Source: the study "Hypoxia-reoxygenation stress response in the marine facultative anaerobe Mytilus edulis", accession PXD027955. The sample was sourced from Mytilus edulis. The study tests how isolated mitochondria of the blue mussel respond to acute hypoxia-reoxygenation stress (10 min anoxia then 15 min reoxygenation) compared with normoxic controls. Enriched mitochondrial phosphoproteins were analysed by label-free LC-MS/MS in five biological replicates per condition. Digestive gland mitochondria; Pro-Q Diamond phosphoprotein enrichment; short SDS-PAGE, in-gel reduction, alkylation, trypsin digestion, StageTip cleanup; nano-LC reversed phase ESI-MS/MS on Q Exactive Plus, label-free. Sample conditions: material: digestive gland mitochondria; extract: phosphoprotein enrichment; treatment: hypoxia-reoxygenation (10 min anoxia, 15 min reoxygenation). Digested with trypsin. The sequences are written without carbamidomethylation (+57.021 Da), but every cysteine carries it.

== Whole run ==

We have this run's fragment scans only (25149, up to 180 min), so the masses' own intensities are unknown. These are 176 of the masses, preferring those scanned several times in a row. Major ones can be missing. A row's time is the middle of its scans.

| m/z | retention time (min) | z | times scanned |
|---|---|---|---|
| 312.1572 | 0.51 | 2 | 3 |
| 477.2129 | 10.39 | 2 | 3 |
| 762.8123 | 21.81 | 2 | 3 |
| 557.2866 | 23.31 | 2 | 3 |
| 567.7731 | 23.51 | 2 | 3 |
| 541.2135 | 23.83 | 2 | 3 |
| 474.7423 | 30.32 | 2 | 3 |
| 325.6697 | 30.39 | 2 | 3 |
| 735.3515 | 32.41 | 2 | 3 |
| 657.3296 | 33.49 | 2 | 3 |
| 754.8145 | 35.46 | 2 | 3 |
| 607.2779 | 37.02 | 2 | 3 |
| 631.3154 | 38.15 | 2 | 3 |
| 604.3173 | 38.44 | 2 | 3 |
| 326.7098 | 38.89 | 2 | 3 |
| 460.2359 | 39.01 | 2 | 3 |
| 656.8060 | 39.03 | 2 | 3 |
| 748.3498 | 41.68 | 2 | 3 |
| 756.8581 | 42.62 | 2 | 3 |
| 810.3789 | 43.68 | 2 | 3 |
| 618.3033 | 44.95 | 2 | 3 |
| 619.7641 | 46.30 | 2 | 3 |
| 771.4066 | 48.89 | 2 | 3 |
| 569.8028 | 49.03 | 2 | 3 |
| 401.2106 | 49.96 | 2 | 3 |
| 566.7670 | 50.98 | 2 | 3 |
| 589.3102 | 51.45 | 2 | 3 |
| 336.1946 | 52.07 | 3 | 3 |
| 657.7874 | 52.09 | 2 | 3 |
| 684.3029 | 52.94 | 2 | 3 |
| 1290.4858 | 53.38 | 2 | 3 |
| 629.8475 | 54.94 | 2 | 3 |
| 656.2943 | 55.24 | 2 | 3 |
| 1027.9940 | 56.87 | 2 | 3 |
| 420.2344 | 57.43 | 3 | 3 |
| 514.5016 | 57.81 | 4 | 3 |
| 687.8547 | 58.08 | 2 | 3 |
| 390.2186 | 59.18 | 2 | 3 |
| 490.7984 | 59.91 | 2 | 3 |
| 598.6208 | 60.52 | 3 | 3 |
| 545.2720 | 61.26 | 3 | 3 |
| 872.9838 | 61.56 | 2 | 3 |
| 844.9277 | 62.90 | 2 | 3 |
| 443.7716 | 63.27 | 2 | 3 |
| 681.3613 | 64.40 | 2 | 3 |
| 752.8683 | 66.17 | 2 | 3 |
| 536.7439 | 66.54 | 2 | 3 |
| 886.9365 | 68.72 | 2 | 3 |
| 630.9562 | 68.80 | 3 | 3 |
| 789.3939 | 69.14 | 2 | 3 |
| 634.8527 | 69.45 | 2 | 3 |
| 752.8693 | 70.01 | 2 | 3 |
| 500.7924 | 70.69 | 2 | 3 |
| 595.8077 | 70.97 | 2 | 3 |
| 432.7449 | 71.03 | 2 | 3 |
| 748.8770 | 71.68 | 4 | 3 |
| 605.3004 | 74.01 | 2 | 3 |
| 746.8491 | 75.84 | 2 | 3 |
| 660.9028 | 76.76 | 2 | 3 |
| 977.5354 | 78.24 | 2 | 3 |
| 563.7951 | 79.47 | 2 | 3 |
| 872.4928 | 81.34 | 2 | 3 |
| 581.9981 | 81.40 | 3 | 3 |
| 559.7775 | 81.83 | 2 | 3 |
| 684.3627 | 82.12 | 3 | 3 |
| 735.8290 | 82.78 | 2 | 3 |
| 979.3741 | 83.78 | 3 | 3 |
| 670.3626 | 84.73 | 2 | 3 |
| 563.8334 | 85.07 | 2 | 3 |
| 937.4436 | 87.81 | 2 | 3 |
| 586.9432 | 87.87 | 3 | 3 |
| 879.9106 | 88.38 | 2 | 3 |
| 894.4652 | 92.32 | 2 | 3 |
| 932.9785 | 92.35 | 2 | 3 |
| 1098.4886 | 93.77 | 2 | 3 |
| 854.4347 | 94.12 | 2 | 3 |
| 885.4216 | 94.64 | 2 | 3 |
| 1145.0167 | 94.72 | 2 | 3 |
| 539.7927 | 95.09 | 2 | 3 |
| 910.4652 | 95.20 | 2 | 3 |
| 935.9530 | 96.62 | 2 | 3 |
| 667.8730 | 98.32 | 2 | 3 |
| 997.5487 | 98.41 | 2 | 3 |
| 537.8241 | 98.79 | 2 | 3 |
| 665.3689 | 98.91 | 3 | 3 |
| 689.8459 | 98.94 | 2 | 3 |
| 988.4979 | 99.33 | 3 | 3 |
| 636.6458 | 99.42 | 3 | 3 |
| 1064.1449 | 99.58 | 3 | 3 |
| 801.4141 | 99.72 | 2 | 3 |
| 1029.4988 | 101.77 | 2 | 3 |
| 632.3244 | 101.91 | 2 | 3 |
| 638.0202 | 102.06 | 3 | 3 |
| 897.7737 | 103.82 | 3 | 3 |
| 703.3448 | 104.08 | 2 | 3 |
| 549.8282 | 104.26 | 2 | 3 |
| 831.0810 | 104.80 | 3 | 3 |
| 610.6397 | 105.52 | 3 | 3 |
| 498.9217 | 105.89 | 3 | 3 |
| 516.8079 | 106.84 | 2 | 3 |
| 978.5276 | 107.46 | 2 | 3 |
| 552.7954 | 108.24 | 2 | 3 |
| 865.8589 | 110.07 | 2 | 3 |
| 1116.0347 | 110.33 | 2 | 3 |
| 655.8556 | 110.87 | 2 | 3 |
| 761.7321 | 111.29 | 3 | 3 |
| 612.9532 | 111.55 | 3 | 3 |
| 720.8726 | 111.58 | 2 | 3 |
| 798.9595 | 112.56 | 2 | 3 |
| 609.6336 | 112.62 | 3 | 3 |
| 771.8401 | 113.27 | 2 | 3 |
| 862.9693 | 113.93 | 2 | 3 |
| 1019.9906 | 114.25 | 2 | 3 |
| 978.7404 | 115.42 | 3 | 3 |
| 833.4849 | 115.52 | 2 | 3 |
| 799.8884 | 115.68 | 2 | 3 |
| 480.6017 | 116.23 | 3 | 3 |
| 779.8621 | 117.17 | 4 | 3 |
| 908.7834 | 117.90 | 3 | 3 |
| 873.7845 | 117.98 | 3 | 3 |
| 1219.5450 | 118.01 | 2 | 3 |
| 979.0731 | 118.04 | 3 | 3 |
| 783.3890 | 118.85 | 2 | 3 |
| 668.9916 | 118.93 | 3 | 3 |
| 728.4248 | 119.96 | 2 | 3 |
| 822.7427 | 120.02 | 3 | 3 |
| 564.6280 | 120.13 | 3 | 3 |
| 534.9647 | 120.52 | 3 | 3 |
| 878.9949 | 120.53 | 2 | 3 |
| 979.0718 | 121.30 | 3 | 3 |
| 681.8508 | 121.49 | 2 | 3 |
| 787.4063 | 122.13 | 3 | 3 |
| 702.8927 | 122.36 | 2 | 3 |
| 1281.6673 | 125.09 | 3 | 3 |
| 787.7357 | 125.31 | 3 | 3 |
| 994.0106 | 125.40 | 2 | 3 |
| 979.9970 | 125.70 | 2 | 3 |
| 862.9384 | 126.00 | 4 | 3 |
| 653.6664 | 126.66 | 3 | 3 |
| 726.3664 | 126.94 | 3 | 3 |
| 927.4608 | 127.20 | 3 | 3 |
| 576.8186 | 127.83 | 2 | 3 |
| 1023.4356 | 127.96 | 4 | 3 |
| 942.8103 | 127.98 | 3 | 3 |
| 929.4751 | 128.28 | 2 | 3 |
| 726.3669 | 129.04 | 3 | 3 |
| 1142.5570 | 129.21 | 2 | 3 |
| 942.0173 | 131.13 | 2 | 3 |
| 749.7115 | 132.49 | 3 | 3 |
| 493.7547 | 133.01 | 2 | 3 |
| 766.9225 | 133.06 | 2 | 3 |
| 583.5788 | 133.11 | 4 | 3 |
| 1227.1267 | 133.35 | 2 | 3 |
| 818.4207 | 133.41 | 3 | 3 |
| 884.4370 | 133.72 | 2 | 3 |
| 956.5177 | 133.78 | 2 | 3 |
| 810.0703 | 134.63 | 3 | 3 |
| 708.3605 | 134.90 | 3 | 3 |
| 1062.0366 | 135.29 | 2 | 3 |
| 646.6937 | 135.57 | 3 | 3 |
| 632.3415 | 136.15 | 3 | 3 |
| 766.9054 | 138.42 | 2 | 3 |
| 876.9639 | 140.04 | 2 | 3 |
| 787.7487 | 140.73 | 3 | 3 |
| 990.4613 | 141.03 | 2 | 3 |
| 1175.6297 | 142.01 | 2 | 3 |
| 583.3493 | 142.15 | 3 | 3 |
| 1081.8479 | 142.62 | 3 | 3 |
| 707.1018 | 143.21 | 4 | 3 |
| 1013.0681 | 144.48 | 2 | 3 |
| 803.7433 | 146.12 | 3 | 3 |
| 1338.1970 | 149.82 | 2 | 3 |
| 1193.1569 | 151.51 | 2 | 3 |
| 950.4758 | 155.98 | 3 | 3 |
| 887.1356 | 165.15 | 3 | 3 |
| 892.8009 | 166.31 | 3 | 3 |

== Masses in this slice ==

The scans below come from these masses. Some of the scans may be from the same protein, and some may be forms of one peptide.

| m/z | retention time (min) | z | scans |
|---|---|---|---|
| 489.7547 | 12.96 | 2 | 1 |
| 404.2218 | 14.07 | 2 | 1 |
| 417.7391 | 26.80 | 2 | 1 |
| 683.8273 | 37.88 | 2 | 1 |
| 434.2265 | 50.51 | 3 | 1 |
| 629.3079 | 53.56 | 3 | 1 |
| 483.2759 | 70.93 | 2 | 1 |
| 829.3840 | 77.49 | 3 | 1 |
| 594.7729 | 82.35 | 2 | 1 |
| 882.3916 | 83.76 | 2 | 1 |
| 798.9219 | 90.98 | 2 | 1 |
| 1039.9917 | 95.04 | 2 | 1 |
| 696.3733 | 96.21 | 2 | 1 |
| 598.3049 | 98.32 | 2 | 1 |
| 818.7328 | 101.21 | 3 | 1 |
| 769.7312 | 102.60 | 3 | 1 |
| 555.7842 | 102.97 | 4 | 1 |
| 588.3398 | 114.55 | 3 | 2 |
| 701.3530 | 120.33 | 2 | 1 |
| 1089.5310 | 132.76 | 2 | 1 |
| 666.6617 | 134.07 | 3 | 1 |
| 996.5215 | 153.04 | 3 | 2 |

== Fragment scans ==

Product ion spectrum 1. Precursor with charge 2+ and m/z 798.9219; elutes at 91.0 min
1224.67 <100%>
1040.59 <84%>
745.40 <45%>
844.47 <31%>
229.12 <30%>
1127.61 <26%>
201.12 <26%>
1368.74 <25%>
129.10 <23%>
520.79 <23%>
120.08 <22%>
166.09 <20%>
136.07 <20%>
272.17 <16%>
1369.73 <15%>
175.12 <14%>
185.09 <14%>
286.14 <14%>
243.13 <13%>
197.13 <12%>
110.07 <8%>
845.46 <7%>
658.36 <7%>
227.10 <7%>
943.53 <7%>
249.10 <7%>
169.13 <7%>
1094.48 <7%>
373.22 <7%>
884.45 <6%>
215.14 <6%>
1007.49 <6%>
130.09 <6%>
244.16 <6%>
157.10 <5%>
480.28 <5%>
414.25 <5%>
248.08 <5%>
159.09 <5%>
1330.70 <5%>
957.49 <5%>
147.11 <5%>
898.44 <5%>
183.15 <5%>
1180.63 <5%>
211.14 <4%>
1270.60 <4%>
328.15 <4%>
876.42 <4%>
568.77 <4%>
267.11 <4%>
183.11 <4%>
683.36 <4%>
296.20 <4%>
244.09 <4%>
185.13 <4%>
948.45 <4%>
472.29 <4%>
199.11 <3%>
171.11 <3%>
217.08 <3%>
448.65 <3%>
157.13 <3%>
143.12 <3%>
Annotated peaks:
175.12,y1
272.17,y2
373.22,y3
472.29,y4
658.36,y5
745.40,y6
844.47,y7
943.53,y8
1040.59,y9
520.79,y9^2
1127.61,y10
1224.67,y11
229.12,b2
286.14,b3
201.12,a2
157.10,internal SP-28
169.13,internal PV-28
171.11,internal TP-28
185.09,internal SP
197.13,internal PV
199.11,internal TP
296.20,internal PVV
480.28,internal PSPVV
159.09,Imm-W
Best hit: VEGSPSPVVSWVTPR [99%]
Source protein: Ig-like domain-containing protein (MEDL_61772, A0A8S3V8H0)

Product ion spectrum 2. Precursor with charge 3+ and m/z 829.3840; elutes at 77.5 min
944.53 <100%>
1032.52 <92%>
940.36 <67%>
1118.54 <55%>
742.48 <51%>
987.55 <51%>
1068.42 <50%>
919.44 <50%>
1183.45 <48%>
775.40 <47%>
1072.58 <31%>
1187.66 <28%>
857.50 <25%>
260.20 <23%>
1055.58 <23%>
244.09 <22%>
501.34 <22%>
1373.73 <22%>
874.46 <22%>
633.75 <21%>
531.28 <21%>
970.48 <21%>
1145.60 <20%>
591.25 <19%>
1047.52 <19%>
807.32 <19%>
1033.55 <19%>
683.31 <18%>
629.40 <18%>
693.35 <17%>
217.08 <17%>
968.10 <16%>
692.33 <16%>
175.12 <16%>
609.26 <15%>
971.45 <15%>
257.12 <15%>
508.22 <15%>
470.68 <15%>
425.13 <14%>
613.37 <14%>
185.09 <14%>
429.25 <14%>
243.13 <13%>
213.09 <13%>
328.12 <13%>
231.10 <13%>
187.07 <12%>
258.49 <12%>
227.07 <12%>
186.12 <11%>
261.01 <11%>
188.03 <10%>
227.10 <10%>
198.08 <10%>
Annotated peaks:
260.20,y2
501.34,y4
629.40,y5
742.48,y6
857.50,y7
944.53,y8
1072.58,y9
185.09,b2
508.22,b5
609.26,b6
940.36,b9
470.68,b9^2
1068.42,b10
1183.45,b11
1055.58,y9-17
591.25,b6-18
807.32,b8-18
633.75,b12-18^2
213.09,internal TE-18
217.08,internal DT
231.10,internal TE
244.09,internal DQ
257.12,internal QQ
Best hit: SPAHDTSEDQDTEQSDLQQIIK selected as M+1 [99%]
Source protein: HD (MEDL_34667, A0A8S3SLI2)

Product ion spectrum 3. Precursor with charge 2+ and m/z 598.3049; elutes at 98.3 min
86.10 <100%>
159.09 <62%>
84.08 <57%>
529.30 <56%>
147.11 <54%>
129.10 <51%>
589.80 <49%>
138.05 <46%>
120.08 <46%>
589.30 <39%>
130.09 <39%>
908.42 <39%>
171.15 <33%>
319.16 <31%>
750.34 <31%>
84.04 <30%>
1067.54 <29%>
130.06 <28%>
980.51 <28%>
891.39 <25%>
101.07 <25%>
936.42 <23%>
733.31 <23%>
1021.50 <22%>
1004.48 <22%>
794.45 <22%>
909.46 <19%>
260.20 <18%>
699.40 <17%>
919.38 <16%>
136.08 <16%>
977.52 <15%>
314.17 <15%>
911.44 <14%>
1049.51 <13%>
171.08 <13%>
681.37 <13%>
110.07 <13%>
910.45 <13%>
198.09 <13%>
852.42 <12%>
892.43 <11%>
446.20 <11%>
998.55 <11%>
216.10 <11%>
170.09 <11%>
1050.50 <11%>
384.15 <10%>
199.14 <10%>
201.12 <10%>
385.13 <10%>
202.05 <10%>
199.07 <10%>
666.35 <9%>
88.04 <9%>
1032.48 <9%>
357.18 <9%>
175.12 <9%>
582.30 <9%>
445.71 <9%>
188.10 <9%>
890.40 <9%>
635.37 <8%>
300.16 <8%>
Annotated peaks:
147.11,y1
260.20,y2
635.37,y5
977.52,y8
936.42,b8
1049.51,b9
129.10,y1-18
130.09,y1-17
384.15,b4-64
919.38,b8-17
1032.48,b9-17
908.42,a8
1021.50,a9
589.30,precursor-18^2
589.80,precursor-17^2
84.04,Imm-E-18
84.08,Imm-K-17
86.10,Imm-L/I
88.04,Imm-D
120.08,Imm-F
Best hit: AM(+15.99)NDLVEFLK [90%]
Source protein: Alpha/beta hydrolase fold-3 domain-containing protein (MEDL_12315, A0A8S3QRD0)
Probably mixed in: VVDALGIPIDGK, charge 2, m/z 598.85; its peaks: b2 199.14, b3 314.17, y3 319.16, y5 529.30, y7 699.40, y10 998.55

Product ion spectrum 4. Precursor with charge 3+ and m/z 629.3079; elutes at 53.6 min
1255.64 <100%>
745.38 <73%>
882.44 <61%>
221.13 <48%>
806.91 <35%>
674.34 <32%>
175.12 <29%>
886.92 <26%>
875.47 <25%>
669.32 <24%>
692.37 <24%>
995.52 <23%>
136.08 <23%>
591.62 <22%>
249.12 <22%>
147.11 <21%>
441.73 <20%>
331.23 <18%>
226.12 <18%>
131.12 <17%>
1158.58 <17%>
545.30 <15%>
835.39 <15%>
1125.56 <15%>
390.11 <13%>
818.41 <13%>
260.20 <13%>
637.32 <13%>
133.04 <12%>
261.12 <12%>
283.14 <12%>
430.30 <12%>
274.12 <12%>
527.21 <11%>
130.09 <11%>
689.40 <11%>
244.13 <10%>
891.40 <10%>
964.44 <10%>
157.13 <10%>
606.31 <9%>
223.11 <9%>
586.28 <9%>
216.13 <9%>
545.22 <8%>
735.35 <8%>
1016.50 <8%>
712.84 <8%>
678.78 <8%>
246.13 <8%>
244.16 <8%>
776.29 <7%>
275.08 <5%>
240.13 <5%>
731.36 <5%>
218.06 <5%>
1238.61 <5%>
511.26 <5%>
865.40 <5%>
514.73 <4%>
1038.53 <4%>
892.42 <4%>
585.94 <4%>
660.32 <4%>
Annotated peaks:
175.12,y1
545.30,y4
674.34,y5
745.38,y6
882.44,y7
441.73,y7^2
995.52,y8
1158.58,y9
1255.64,y10
692.37,y11^2
806.91,y14^2
886.92,y15^2
591.62,y15^3
274.12,b2
891.40,b8
1238.61,y10-17
246.13,a2
216.13,internal DK-28
218.06,internal CG
244.13,internal DK
261.12,internal PY
275.08,internal CGG
390.11,internal CGGD
511.26,internal PYLH
133.04,Imm-C(cam)
136.08,Imm-Y
Best hit: ICGGDKPYLHAEQLER [90%]
Source protein: ATL (MEDL_2902, A0A8S3PUR0)

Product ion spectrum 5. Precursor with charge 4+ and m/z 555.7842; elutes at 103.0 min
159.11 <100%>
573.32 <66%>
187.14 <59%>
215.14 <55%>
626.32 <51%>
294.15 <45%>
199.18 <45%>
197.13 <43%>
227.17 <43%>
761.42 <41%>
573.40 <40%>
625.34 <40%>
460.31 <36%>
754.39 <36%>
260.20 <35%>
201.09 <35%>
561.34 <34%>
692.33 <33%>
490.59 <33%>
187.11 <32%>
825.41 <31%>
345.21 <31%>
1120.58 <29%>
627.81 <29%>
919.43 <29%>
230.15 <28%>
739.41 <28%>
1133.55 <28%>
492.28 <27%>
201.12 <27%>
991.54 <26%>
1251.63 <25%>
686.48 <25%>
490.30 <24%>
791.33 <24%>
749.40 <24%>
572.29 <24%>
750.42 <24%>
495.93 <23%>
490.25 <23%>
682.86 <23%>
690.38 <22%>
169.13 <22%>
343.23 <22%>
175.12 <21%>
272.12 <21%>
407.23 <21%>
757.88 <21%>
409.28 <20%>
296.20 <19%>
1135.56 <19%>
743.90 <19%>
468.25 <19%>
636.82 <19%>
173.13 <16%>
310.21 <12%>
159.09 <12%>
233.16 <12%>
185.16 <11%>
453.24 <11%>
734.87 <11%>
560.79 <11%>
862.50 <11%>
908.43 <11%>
Annotated peaks: none made
Best hit: no confident match

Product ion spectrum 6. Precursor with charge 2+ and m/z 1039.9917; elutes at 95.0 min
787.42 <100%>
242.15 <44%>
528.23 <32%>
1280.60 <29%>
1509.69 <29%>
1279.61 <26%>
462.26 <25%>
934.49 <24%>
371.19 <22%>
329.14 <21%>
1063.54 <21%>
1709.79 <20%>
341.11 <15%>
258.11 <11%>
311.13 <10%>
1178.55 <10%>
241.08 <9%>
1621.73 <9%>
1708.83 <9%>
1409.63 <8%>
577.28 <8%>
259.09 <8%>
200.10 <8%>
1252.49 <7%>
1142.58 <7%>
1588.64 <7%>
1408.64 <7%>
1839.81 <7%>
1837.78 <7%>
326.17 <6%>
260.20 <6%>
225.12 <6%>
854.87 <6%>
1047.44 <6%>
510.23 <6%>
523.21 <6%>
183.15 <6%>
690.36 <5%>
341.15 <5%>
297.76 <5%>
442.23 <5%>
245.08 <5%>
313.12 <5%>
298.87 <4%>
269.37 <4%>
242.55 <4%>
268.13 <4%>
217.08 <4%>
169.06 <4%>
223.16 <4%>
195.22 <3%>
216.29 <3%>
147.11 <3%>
Annotated peaks:
147.11,y1
260.20,y2
462.26,y4
577.28,y5
690.36,y6
787.42,y7
934.49,y8
1063.54,y9
1178.55,y10
1279.61,y11
1408.64,y12
1509.69,y13
242.15,b2
371.19,b3
442.23,b4
225.12,b2-17
200.10,internal AQ
217.08,internal TD
245.08,internal DE
258.11,internal QE
311.13,internal QEA-18
326.17,internal PLD
329.14,internal QEA
528.23,internal PLDSD
1280.60,y11 13C
1409.63,y12 13C
Best hit: IQEAQTETDEFPLDSDLK [99%]
Source protein: Uncharacterized protein (MEDL_40045, A0A8S3T8V8)

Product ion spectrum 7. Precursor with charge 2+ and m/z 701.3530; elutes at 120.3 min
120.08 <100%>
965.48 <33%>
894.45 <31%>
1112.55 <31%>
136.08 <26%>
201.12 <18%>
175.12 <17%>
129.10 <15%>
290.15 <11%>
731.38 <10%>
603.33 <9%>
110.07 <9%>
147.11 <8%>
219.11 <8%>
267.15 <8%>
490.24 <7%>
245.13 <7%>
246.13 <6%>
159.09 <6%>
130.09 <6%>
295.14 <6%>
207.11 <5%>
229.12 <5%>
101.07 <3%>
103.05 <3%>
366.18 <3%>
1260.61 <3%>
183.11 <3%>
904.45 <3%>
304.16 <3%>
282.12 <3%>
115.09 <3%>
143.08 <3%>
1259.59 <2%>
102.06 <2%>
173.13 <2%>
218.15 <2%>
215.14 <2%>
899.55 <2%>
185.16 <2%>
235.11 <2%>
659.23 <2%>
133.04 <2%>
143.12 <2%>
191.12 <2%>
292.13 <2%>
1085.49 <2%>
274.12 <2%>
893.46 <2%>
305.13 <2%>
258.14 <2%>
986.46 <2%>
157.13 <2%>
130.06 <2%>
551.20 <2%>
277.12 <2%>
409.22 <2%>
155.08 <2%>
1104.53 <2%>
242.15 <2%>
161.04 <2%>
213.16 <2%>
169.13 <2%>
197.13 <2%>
Annotated peaks:
175.12,y1
304.16,y2
490.24,y3
603.33,y4
731.38,y5
894.45,y6
965.48,y7
1112.55,y8
143.08,b2
290.15,b3
115.09,a2
191.12,internal AF-28
207.11,internal AY-28
219.11,internal AF
235.11,internal AY
242.15,internal QL
267.15,internal FF-28
292.13,internal YQ
295.14,internal FF
366.18,internal AFF
101.07,Imm-Q
102.06,Imm-E
120.08,Imm-F
136.08,Imm-Y
159.09,Imm-W
Best hit: AAFFAYQLWER [99%]
Source protein: ECE (MEDL_6329, A0A8S3QAV0)

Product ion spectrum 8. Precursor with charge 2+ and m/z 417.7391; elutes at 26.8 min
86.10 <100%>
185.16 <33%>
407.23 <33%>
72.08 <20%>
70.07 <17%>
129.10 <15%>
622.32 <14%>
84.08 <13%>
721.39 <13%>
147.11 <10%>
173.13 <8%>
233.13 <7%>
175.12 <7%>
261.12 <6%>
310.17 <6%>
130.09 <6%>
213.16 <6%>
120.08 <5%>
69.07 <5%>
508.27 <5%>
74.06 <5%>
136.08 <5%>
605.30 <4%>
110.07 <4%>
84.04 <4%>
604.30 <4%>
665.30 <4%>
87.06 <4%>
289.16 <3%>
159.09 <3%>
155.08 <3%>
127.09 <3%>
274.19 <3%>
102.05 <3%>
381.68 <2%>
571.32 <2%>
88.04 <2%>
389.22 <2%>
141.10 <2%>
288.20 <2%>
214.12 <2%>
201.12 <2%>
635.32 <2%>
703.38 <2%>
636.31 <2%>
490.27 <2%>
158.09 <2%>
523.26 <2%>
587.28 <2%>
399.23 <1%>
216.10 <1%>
Annotated peaks:
147.11,y1
310.17,y2
407.23,y3
508.27,y4
622.32,y5
721.39,y6
213.16,b2
129.10,y1-18
130.09,y1-17
389.22,y3-18
490.27,y4-18
604.30,y5-18
703.38,y6-18
185.16,a2
214.12,internal VN
216.10,internal NT
233.13,internal PY-28
261.12,internal PY
70.07,Imm-P
72.08,Imm-V
74.06,Imm-T
84.08,Imm-K-17
86.10,Imm-L/I
87.06,Imm-N
136.08,Imm-Y
Best hit: IVNTPYK [99%]
Source protein: Transmembrane 9 superfamily member (MEDL_4749, A0A8S3Q065)

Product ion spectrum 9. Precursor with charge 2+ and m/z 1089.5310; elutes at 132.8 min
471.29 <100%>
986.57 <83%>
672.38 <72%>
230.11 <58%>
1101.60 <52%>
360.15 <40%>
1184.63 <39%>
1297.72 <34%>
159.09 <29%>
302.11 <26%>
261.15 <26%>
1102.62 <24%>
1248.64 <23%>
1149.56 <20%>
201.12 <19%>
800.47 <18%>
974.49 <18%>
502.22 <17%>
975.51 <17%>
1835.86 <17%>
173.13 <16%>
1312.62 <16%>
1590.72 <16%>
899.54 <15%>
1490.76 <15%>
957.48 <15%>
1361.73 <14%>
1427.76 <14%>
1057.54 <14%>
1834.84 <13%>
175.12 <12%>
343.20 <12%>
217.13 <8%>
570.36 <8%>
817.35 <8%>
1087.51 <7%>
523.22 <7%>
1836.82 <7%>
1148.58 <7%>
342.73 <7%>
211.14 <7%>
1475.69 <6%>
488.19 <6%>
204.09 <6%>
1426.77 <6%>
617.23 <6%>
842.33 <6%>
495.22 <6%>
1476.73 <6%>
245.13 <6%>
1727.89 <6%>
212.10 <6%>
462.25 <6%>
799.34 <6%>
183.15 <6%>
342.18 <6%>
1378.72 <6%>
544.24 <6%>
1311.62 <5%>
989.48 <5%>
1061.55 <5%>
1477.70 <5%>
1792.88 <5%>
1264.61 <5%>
Annotated peaks:
261.15,y3
471.29,y5
570.36,y6
1148.58,y11
1311.62,y12
230.11,b2
343.20,b3
957.48,y9-17
212.10,b2-18
360.15,internal PFD
523.22,internal PFDY
1312.62,y12 13C
Best hit: TQLPFDYYSSPFCVPIGGK selected as M+2 [90%]
Source protein: Transmembrane 9 superfamily member (MEDL_4749, A0A8S3Q065)

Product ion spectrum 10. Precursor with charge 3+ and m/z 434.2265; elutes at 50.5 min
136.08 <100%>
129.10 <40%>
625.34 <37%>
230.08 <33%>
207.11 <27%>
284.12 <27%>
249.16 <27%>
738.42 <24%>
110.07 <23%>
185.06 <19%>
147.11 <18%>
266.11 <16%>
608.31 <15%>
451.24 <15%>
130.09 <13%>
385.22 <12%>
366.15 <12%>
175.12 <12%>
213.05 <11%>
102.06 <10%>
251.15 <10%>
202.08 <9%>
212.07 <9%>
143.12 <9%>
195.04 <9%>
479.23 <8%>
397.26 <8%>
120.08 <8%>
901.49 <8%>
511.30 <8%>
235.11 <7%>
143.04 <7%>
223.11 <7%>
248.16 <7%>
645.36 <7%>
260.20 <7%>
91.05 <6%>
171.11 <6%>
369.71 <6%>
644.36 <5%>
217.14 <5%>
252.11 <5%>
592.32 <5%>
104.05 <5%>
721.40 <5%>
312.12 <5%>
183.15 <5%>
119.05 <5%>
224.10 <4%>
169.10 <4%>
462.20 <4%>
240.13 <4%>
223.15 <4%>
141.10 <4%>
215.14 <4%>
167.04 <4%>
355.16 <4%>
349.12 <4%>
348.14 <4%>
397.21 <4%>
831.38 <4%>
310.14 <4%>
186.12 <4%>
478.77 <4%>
Annotated peaks:
147.11,y1
260.20,y2
397.26,y3
511.30,y4
625.34,y5
738.42,y6
369.71,y6^2
901.49,y7
451.24,y7^2
230.08,b2
129.10,y1-18
130.09,y1-17
608.31,y5-17
721.40,y6-17
212.07,b2-18
213.05,b2-17
312.12,b3-17
202.08,a2
143.12,internal VA-28
171.11,internal VA
207.11,internal AY-28
223.15,internal HL-28
235.11,internal AY
251.15,internal HL
252.11,internal NH
366.15,internal NNH
110.07,Imm-H
136.08,Imm-Y
Best hit: DNVAYINNHLK [99%]
Source protein: Transmembrane 9 superfamily member (MEDL_4749, A0A8S3Q065)

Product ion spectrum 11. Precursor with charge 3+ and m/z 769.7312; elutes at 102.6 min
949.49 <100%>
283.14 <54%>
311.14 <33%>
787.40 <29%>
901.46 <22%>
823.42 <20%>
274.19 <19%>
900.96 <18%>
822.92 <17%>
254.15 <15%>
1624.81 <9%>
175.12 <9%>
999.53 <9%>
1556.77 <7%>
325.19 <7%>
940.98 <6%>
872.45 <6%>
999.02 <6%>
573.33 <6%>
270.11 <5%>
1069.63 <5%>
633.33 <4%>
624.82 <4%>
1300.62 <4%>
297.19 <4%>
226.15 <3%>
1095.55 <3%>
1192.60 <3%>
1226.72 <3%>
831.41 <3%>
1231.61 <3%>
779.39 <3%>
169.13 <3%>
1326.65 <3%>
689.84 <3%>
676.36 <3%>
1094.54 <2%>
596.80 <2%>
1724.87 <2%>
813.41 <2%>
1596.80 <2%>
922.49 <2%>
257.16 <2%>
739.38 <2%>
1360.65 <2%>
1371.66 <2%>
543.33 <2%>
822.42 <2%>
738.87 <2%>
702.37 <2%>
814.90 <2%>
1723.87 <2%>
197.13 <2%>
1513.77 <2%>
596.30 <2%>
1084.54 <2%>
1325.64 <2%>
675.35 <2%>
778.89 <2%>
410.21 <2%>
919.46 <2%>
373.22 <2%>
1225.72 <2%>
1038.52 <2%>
Annotated peaks:
175.12,y1
274.19,y2
573.33,y5
702.37,y6
831.41,y7
624.82,y10^2
787.40,y13^2
822.92,y14^2
872.45,y15^2
900.96,y16^2
949.49,y17^2
633.33,y17^3
999.02,y18^2
311.14,b2
410.21,b3
257.16,y2-17
813.41,y7-18
1084.54,y9-17
1231.61,y10-17
1360.65,y11-17
1556.77,y13-17
778.89,y13-17^2
940.98,y17-17^2
283.14,a2
169.13,internal VP-28
197.13,internal VP
254.15,internal VPG
325.19,internal PGVA
779.39,y13-17^2 13C
823.42,y14^2 13C
901.46,y16^2 13C
999.53,y18^2 13C
Best hit: FYVPGVAPVEFNREEAVEVR [99%]
Source protein: Transmembrane 9 superfamily member (MEDL_4749, A0A8S3Q065)

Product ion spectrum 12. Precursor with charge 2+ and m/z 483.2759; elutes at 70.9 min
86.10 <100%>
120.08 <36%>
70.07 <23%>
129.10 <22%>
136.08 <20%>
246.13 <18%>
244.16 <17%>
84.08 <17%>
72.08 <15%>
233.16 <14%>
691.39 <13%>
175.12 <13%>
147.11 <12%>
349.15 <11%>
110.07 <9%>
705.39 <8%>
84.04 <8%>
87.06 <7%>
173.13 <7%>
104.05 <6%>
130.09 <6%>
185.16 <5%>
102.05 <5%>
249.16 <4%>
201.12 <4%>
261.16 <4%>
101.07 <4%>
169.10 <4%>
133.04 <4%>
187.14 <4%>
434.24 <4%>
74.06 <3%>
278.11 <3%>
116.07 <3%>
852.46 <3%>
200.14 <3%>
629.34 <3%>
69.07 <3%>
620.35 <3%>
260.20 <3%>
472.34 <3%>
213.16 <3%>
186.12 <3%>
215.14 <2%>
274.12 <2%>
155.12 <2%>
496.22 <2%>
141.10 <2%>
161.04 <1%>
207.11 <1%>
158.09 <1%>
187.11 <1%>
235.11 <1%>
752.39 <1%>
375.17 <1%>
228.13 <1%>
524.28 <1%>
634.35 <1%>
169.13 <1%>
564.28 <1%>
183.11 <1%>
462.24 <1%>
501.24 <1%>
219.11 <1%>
Annotated peaks:
147.11,y1
244.16,y2
634.35,y5
705.39,y6
852.46,y7
261.16,b2
129.10,y1-18
130.09,y1-17
233.16,a2
200.14,internal NI-28
207.11,internal AY-28
219.11,internal FA
228.13,internal NI
235.11,internal AY
278.11,internal YN
349.15,internal AYN
462.24,internal AYNI
496.22,internal FAYN
70.07,Imm-P
84.08,Imm-K-17
86.10,Imm-L/I
87.06,Imm-N
120.08,Imm-F
136.08,Imm-Y
Best hit: IFAYNIPK [98%]
Source protein: Peroxisomal trans-2-enoyl-CoA reductase (MEDL_38886, A0A8S3T5D4)

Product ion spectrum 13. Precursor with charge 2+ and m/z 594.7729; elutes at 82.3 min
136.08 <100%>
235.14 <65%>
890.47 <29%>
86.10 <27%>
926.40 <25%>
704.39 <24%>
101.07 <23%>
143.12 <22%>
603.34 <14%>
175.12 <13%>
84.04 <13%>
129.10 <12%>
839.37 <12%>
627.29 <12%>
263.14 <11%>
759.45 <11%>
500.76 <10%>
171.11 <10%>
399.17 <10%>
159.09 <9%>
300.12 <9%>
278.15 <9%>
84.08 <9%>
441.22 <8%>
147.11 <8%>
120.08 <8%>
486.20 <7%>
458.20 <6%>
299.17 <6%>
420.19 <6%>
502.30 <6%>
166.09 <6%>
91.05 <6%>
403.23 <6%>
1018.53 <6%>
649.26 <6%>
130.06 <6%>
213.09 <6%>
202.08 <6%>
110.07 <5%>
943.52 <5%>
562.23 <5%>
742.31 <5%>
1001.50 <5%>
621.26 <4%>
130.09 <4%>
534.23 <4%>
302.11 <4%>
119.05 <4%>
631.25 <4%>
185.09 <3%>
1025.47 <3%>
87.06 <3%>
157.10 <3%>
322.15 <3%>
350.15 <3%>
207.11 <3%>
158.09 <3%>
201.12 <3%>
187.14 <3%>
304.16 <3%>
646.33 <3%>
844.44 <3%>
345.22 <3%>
Annotated peaks:
147.11,y1
278.15,y2
441.22,y3
627.29,y4
742.31,y5
839.37,y6
420.19,y6^2
926.40,y7
1025.47,y8
263.14,b2
129.10,y1-18
130.09,y1-17
235.14,a2
157.10,internal SP-28
185.09,internal SP
213.09,internal PD
300.12,internal SPD
302.11,internal DW
322.15,internal WY-28
350.15,internal WY
399.17,internal PDW
486.20,internal SPDW
562.23,internal PDWY
84.08,Imm-K-17
136.08,Imm-Y
159.09,Imm-W
Best hit: YVSPDWYMK [99%]
Source protein: Alpha/beta hydrolase fold-3 domain-containing protein (MEDL_12315, A0A8S3QRD0)
Probably mixed in: GLQWTTVVER, charge 2, m/z 594.82; its peaks: b2 171.11, y1 175.12, b3 299.17, y2 304.16, y3 403.23, y4 502.30, y5 603.34, y6 704.39, y7 890.47, y8 1018.53

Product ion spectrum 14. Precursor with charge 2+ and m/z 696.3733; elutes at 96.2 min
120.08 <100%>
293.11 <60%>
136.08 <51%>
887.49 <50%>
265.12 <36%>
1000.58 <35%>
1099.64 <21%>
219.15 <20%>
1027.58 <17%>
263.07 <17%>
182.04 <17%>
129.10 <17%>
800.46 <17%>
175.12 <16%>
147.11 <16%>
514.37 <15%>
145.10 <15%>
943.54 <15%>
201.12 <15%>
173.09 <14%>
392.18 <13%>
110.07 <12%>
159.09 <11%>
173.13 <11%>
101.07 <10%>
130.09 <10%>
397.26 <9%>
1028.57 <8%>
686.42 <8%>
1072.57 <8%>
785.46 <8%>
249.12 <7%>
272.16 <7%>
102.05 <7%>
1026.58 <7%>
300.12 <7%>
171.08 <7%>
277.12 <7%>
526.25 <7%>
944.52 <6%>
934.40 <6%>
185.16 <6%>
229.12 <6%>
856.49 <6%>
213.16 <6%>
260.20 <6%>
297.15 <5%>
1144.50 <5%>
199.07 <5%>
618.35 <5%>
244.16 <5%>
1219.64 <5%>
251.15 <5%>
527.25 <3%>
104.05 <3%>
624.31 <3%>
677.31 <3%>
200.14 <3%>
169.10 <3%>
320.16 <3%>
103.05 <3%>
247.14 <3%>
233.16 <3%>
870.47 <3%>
Annotated peaks:
175.12,y1
514.37,y4
686.42,y6
800.46,y7
887.49,y8
1000.58,y9
1099.64,y10
293.11,b2
392.18,b3
870.47,y8-17
265.12,a2
102.05,Imm-E
136.08,Imm-Y
Best hit: YEVLSNGDLLIR [90%]
Source protein: Ig-like domain-containing protein (MEDL_61772, A0A8S3V8H0)

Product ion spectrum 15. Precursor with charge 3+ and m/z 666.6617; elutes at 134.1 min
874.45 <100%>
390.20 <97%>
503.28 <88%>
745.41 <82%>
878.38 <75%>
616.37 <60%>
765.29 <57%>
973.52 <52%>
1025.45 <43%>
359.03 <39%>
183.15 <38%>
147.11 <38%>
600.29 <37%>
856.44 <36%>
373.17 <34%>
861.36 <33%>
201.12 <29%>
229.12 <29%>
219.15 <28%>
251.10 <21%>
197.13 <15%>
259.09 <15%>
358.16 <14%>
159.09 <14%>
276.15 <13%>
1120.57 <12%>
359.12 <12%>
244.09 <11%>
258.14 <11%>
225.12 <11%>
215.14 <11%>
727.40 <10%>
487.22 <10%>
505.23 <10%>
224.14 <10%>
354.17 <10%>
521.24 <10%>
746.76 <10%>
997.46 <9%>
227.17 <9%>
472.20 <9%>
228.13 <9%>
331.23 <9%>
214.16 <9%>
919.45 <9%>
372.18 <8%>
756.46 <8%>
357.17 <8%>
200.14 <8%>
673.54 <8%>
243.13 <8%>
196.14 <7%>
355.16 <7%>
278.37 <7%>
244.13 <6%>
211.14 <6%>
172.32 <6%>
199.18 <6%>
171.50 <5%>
Annotated peaks:
147.11,y1
276.15,y2
390.20,y3
503.28,y4
616.37,y5
745.41,y6
874.45,y7
973.52,y8
521.24,b4
878.38,b7
1025.45,b8
258.14,y2-18
373.17,y3-17
727.40,y6-18
856.44,y7-18
861.36,b7-17
251.10,a2
997.46,a8
199.18,internal IL-28
200.14,internal LN-28
201.12,internal VE-28
215.14,internal EL-28
225.12,internal EL-18
227.17,internal IL
228.13,internal LN
229.12,internal VE
243.13,internal EL
244.09,internal NE
259.09,internal EE
357.17,internal LNE
359.12,internal NDE
472.20,internal NDEL
487.22,internal KNDE
505.23,internal DELF
Best hit: DYKNDELFVEEILNEK [99%]
Source protein: Ig-like domain-containing protein (MEDL_61772, A0A8S3V8H0)

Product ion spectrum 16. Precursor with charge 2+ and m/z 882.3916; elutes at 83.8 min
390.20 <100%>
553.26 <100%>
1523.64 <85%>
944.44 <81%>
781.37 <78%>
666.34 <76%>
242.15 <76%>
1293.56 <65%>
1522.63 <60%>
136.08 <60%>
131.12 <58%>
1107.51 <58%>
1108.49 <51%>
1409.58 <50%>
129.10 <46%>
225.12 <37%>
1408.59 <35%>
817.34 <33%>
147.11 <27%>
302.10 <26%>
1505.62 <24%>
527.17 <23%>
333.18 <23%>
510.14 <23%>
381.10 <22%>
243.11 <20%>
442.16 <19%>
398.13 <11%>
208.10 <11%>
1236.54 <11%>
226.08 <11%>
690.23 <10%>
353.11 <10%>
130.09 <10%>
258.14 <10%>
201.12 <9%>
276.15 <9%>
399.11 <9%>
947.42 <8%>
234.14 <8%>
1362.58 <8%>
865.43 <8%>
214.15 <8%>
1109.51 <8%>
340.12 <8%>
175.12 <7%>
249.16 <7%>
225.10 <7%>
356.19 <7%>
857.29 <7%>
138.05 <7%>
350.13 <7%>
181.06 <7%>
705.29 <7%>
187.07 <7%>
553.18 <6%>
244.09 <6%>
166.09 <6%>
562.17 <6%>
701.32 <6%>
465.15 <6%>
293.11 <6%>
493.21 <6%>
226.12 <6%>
Annotated peaks: none made
Best hit: unassigned

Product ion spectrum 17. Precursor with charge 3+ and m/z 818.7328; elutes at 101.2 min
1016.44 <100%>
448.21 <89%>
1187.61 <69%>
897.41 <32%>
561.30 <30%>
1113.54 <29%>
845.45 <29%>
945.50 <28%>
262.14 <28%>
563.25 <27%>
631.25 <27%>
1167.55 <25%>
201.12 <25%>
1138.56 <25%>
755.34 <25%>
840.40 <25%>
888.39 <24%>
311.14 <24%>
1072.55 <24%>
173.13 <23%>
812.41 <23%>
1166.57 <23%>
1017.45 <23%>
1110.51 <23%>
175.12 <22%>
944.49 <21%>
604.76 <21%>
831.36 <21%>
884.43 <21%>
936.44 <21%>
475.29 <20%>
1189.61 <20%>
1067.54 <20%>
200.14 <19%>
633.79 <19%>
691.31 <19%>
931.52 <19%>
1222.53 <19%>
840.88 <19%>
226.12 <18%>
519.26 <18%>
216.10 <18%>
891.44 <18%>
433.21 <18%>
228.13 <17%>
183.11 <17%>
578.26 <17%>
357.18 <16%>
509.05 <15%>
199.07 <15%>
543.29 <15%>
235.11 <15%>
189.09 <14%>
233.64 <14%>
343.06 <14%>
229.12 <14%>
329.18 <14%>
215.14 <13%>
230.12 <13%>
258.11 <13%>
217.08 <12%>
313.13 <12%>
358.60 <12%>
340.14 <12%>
Annotated peaks:
262.14,y2
448.21,y3
561.30,y4
845.45,y7
1187.61,y10
631.25,b6
831.36,b8
888.39,b9
1016.44,b10
633.79,b12^2
691.31,b13^2
755.34,b14^2
840.40,b16^2
897.41,b17^2
216.10,y3-17^2
543.29,y4-18
173.13,internal SI-28
183.11,internal SI-18
200.14,internal QV-28
201.12,internal SI
228.13,internal QV
229.12,internal ID
329.18,internal ASIG
357.18,internal IDQ
Best hit: YSGDHASIGQHIDQVANVIWDK selected as M+1 [99%]
Source protein: ATL (MEDL_2902, A0A8S3PUR0)

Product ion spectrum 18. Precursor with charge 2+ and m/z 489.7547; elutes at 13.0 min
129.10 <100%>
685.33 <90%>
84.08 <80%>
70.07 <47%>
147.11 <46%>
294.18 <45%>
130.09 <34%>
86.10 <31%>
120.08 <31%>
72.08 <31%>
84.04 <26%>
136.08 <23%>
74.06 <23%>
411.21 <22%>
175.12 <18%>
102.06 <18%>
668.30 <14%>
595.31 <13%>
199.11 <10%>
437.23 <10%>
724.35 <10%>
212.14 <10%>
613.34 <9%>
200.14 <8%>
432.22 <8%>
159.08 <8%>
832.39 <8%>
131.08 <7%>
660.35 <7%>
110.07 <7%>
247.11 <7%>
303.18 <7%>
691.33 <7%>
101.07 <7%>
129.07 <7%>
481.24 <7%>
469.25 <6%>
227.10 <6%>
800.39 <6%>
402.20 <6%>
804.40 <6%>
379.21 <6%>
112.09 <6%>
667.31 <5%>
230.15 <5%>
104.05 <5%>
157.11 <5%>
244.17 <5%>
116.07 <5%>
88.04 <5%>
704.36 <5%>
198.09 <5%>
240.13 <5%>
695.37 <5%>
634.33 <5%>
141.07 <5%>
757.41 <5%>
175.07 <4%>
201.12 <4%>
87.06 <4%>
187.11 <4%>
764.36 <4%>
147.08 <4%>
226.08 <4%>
Annotated peaks:
147.11,y1
294.18,y2
469.25,b4
685.33,b6
832.39,b7
129.10,y1-18
130.09,y1-17
667.31,b6-18
668.30,b6-17
804.40,a7
481.24,precursor-17^2
70.07,Imm-P
74.06,Imm-T
84.04,Imm-Q-17
84.08,Imm-K-17
88.04,Imm-D
101.07,Imm-Q
112.09,Imm-R-17
120.08,Imm-F
Best hit: RPSQTDFK [90%]
Source protein: Uncharacterized protein (MEDL_40045, A0A8S3T8V8)

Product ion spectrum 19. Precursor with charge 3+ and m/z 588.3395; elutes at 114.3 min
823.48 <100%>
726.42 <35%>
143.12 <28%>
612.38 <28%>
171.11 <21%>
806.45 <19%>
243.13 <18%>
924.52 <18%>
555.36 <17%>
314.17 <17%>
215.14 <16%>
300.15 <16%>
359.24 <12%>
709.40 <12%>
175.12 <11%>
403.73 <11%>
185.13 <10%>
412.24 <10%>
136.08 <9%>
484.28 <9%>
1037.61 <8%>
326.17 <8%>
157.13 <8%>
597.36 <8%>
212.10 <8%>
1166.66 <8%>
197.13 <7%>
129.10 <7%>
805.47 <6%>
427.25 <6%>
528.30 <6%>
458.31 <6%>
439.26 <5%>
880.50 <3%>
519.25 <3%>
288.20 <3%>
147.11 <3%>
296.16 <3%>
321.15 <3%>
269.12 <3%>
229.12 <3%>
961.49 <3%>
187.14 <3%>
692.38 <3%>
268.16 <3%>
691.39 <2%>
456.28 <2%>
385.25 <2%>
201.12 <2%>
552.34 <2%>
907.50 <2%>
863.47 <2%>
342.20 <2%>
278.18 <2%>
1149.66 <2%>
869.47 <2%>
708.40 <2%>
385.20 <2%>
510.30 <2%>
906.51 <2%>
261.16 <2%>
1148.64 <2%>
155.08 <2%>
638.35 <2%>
Annotated peaks: none made
Best hit: no peptide assigned

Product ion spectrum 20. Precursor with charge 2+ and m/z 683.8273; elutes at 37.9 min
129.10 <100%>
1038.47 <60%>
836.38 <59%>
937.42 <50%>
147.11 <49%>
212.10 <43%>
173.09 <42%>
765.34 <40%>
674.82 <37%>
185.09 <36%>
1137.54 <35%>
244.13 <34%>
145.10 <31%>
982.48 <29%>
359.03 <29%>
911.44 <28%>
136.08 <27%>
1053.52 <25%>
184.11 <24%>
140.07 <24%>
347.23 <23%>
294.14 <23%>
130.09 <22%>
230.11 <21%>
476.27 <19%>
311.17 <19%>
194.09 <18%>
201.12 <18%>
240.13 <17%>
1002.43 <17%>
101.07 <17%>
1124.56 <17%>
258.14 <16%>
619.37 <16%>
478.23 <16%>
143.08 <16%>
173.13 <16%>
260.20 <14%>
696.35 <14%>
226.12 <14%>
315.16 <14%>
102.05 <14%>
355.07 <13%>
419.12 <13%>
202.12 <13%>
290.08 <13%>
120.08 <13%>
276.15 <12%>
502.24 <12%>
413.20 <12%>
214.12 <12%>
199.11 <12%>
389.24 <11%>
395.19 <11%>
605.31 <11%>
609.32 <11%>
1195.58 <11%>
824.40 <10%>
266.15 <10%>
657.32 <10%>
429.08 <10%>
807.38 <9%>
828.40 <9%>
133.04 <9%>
Annotated peaks:
147.11,y1
260.20,y2
347.23,y3
476.27,y4
605.31,y5
765.34,y6
836.38,y7
937.42,y8
1038.47,y9
1137.54,y10
230.11,b2
129.10,y1-18
130.09,y1-17
212.10,b2-18
311.17,b3-18
413.20,b4-17
1002.43,b9-18
101.07,a1
202.12,a2
674.82,precursor-18^2
419.12,internal CEE
102.05,Imm-E
133.04,Imm-C(cam)
Best hit: QTVTTACEESLK [99%]
Source protein: HSPA1s (MEDL_59874, A0A8S3UQK8)
Probably mixed in: TAAAAASQSGYLEK, charge 2, m/z 684.34; its peaks: b2 173.09, b3 244.13, y2 276.15, b4 315.16, y3 389.24, y5 609.32, y6 696.35, y8 911.44, y9 982.48, y10 1053.52, y11 1124.56, y12 1195.58

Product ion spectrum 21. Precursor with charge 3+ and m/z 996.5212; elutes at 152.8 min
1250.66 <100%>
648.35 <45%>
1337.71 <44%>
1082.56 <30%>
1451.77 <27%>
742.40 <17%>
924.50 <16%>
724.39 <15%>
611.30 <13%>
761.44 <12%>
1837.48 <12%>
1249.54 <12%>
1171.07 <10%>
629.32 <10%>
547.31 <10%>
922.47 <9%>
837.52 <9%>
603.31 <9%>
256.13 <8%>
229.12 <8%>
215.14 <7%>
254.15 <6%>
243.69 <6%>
Annotated peaks:
547.31,y5
648.35,y6
761.44,y7
924.50,y8
1082.56,y10
1250.66,y12
1337.71,y13
629.32,b6
742.40,b7
254.15,b3-18
611.30,b6-18
724.39,b7-18
215.14,internal IT
229.12,internal VE
256.13,internal SPA
603.31,internal PASAYI
Best hit: LGTVEEISTSVCFLLSPASAYITGETIK selected as M+1 [90%]
Source protein: Peroxisomal trans-2-enoyl-CoA reductase (MEDL_38886, A0A8S3T5D4)

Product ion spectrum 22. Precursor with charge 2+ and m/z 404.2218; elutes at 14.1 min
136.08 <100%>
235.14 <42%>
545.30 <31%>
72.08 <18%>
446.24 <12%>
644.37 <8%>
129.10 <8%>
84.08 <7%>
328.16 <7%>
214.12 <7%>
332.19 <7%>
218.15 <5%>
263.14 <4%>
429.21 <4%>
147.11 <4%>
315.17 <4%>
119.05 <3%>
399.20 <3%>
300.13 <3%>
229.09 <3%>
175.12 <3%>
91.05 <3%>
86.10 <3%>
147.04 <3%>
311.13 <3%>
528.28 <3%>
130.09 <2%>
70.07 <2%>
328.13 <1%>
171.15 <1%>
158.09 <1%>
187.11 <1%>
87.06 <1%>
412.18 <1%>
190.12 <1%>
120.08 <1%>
Annotated peaks:
147.11,y1
218.15,y2
332.19,y3
446.24,y4
545.30,y5
644.37,y6
263.14,b2
129.10,y1-18
130.09,y1-17
315.17,y3-17
429.21,y4-17
528.28,y5-17
235.14,a2
214.12,internal VN
229.09,internal NN
300.13,internal NNA
328.16,internal VNN
399.20,internal VNNA
72.08,Imm-V
84.08,Imm-K-17
87.06,Imm-N
136.08,Imm-Y
Best hit: YVVNNAK [99%]
Source protein: Alpha/beta hydrolase fold-3 domain-containing protein (MEDL_12315, A0A8S3QRD0)

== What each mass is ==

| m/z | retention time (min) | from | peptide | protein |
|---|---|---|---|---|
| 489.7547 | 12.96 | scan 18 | RPSQTDFK | Uncharacterized protein (A0A8S3T8V8) |
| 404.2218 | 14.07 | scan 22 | YVVNNAK | Alpha/beta hydrolase fold-3 domain-containing protein (A0A8S3QRD0) |
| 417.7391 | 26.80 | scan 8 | IVNTPYK | Transmembrane 9 superfamily member (A0A8S3Q065) |
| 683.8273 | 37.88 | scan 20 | QTVTTACEESLK | HSPA1s (A0A8S3UQK8) |
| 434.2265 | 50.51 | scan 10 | DNVAYINNHLK | Transmembrane 9 superfamily member (A0A8S3Q065) |
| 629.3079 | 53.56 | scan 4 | ICGGDKPYLHAEQLER | ATL (A0A8S3PUR0) |
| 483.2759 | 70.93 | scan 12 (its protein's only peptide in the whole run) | IFAYNIPK | Peroxisomal trans-2-enoyl-CoA reductase (A0A8S3T5D4) (rests on one peptide) |
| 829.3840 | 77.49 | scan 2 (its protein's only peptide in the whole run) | SPAHDTSEDQDTEQSDLQQIIK selected as M+1 | HD (A0A8S3SLI2) (rests on one peptide) |
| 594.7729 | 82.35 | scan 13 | YVSPDWYMK | Alpha/beta hydrolase fold-3 domain-containing protein (A0A8S3QRD0) |
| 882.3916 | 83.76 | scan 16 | unknown | - |
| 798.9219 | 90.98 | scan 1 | VEGSPSPVVSWVTPR | Ig-like domain-containing protein (A0A8S3V8H0) |
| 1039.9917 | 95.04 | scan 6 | IQEAQTETDEFPLDSDLK | Uncharacterized protein (A0A8S3T8V8) |
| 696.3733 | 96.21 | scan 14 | YEVLSNGDLLIR | Ig-like domain-containing protein (A0A8S3V8H0) |
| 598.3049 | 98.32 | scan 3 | AM(+15.99)NDLVEFLK | Alpha/beta hydrolase fold-3 domain-containing protein (A0A8S3QRD0) |
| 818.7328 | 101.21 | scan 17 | YSGDHASIGQHIDQVANVIWDK selected as M+1 | ATL (A0A8S3PUR0) |
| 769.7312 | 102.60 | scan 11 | FYVPGVAPVEFNREEAVEVR | Transmembrane 9 superfamily member (A0A8S3Q065) |
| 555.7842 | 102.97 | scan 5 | unknown | - |
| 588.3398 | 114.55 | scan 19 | unknown | - |
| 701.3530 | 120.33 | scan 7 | AAFFAYQLWER | ECE (A0A8S3QAV0) |
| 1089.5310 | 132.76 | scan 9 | TQLPFDYYSSPFCVPIGGK selected as M+2 | Transmembrane 9 superfamily member (A0A8S3Q065) |
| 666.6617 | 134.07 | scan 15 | DYKNDELFVEEILNEK | Ig-like domain-containing protein (A0A8S3V8H0) |
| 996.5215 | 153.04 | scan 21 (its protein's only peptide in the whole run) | LGTVEEISTSVCFLLSPASAYITGETIK selected as M+1 | Peroxisomal trans-2-enoyl-CoA reductase (A0A8S3T5D4) (rests on one peptide) |

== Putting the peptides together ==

- Scans 1, 14 and 15: 3 peptides of Ig-like domain-containing protein (MEDL_61772, A0A8S3V8H0). These scans cover residues 100-115, 207-221 and 232-243 of its 277 residues.
- Scans 3, 13 and 22: 3 peptides of Alpha/beta hydrolase fold-3 domain-containing protein (MEDL_12315, A0A8S3QRD0). These scans cover residues 209-215, 319-327 and 434-443 of its 446 residues.
- Scans 4 and 17: 2 peptides of ATL (MEDL_2902, A0A8S3PUR0). These scans cover residues 334-349 and 456-477 of its 508 residues.
- Scans 6 and 18: 2 peptides of Uncharacterized protein (MEDL_40045, A0A8S3T8V8). These scans cover residues 359-376 and 399-406 of its 442 residues.
- Scans 8, 9, 10 and 11: 4 peptides of Transmembrane 9 superfamily member (MEDL_4749, A0A8S3Q065). These scans cover residues 30-49, 58-76, 92-98 and 168-178 of its 202 residues.
- Scans 12 and 21: 2 peptides of Peroxisomal trans-2-enoyl-CoA reductase (MEDL_38886, A0A8S3T5D4). These scans cover residues 172-179 and 185-212 of its 282 residues.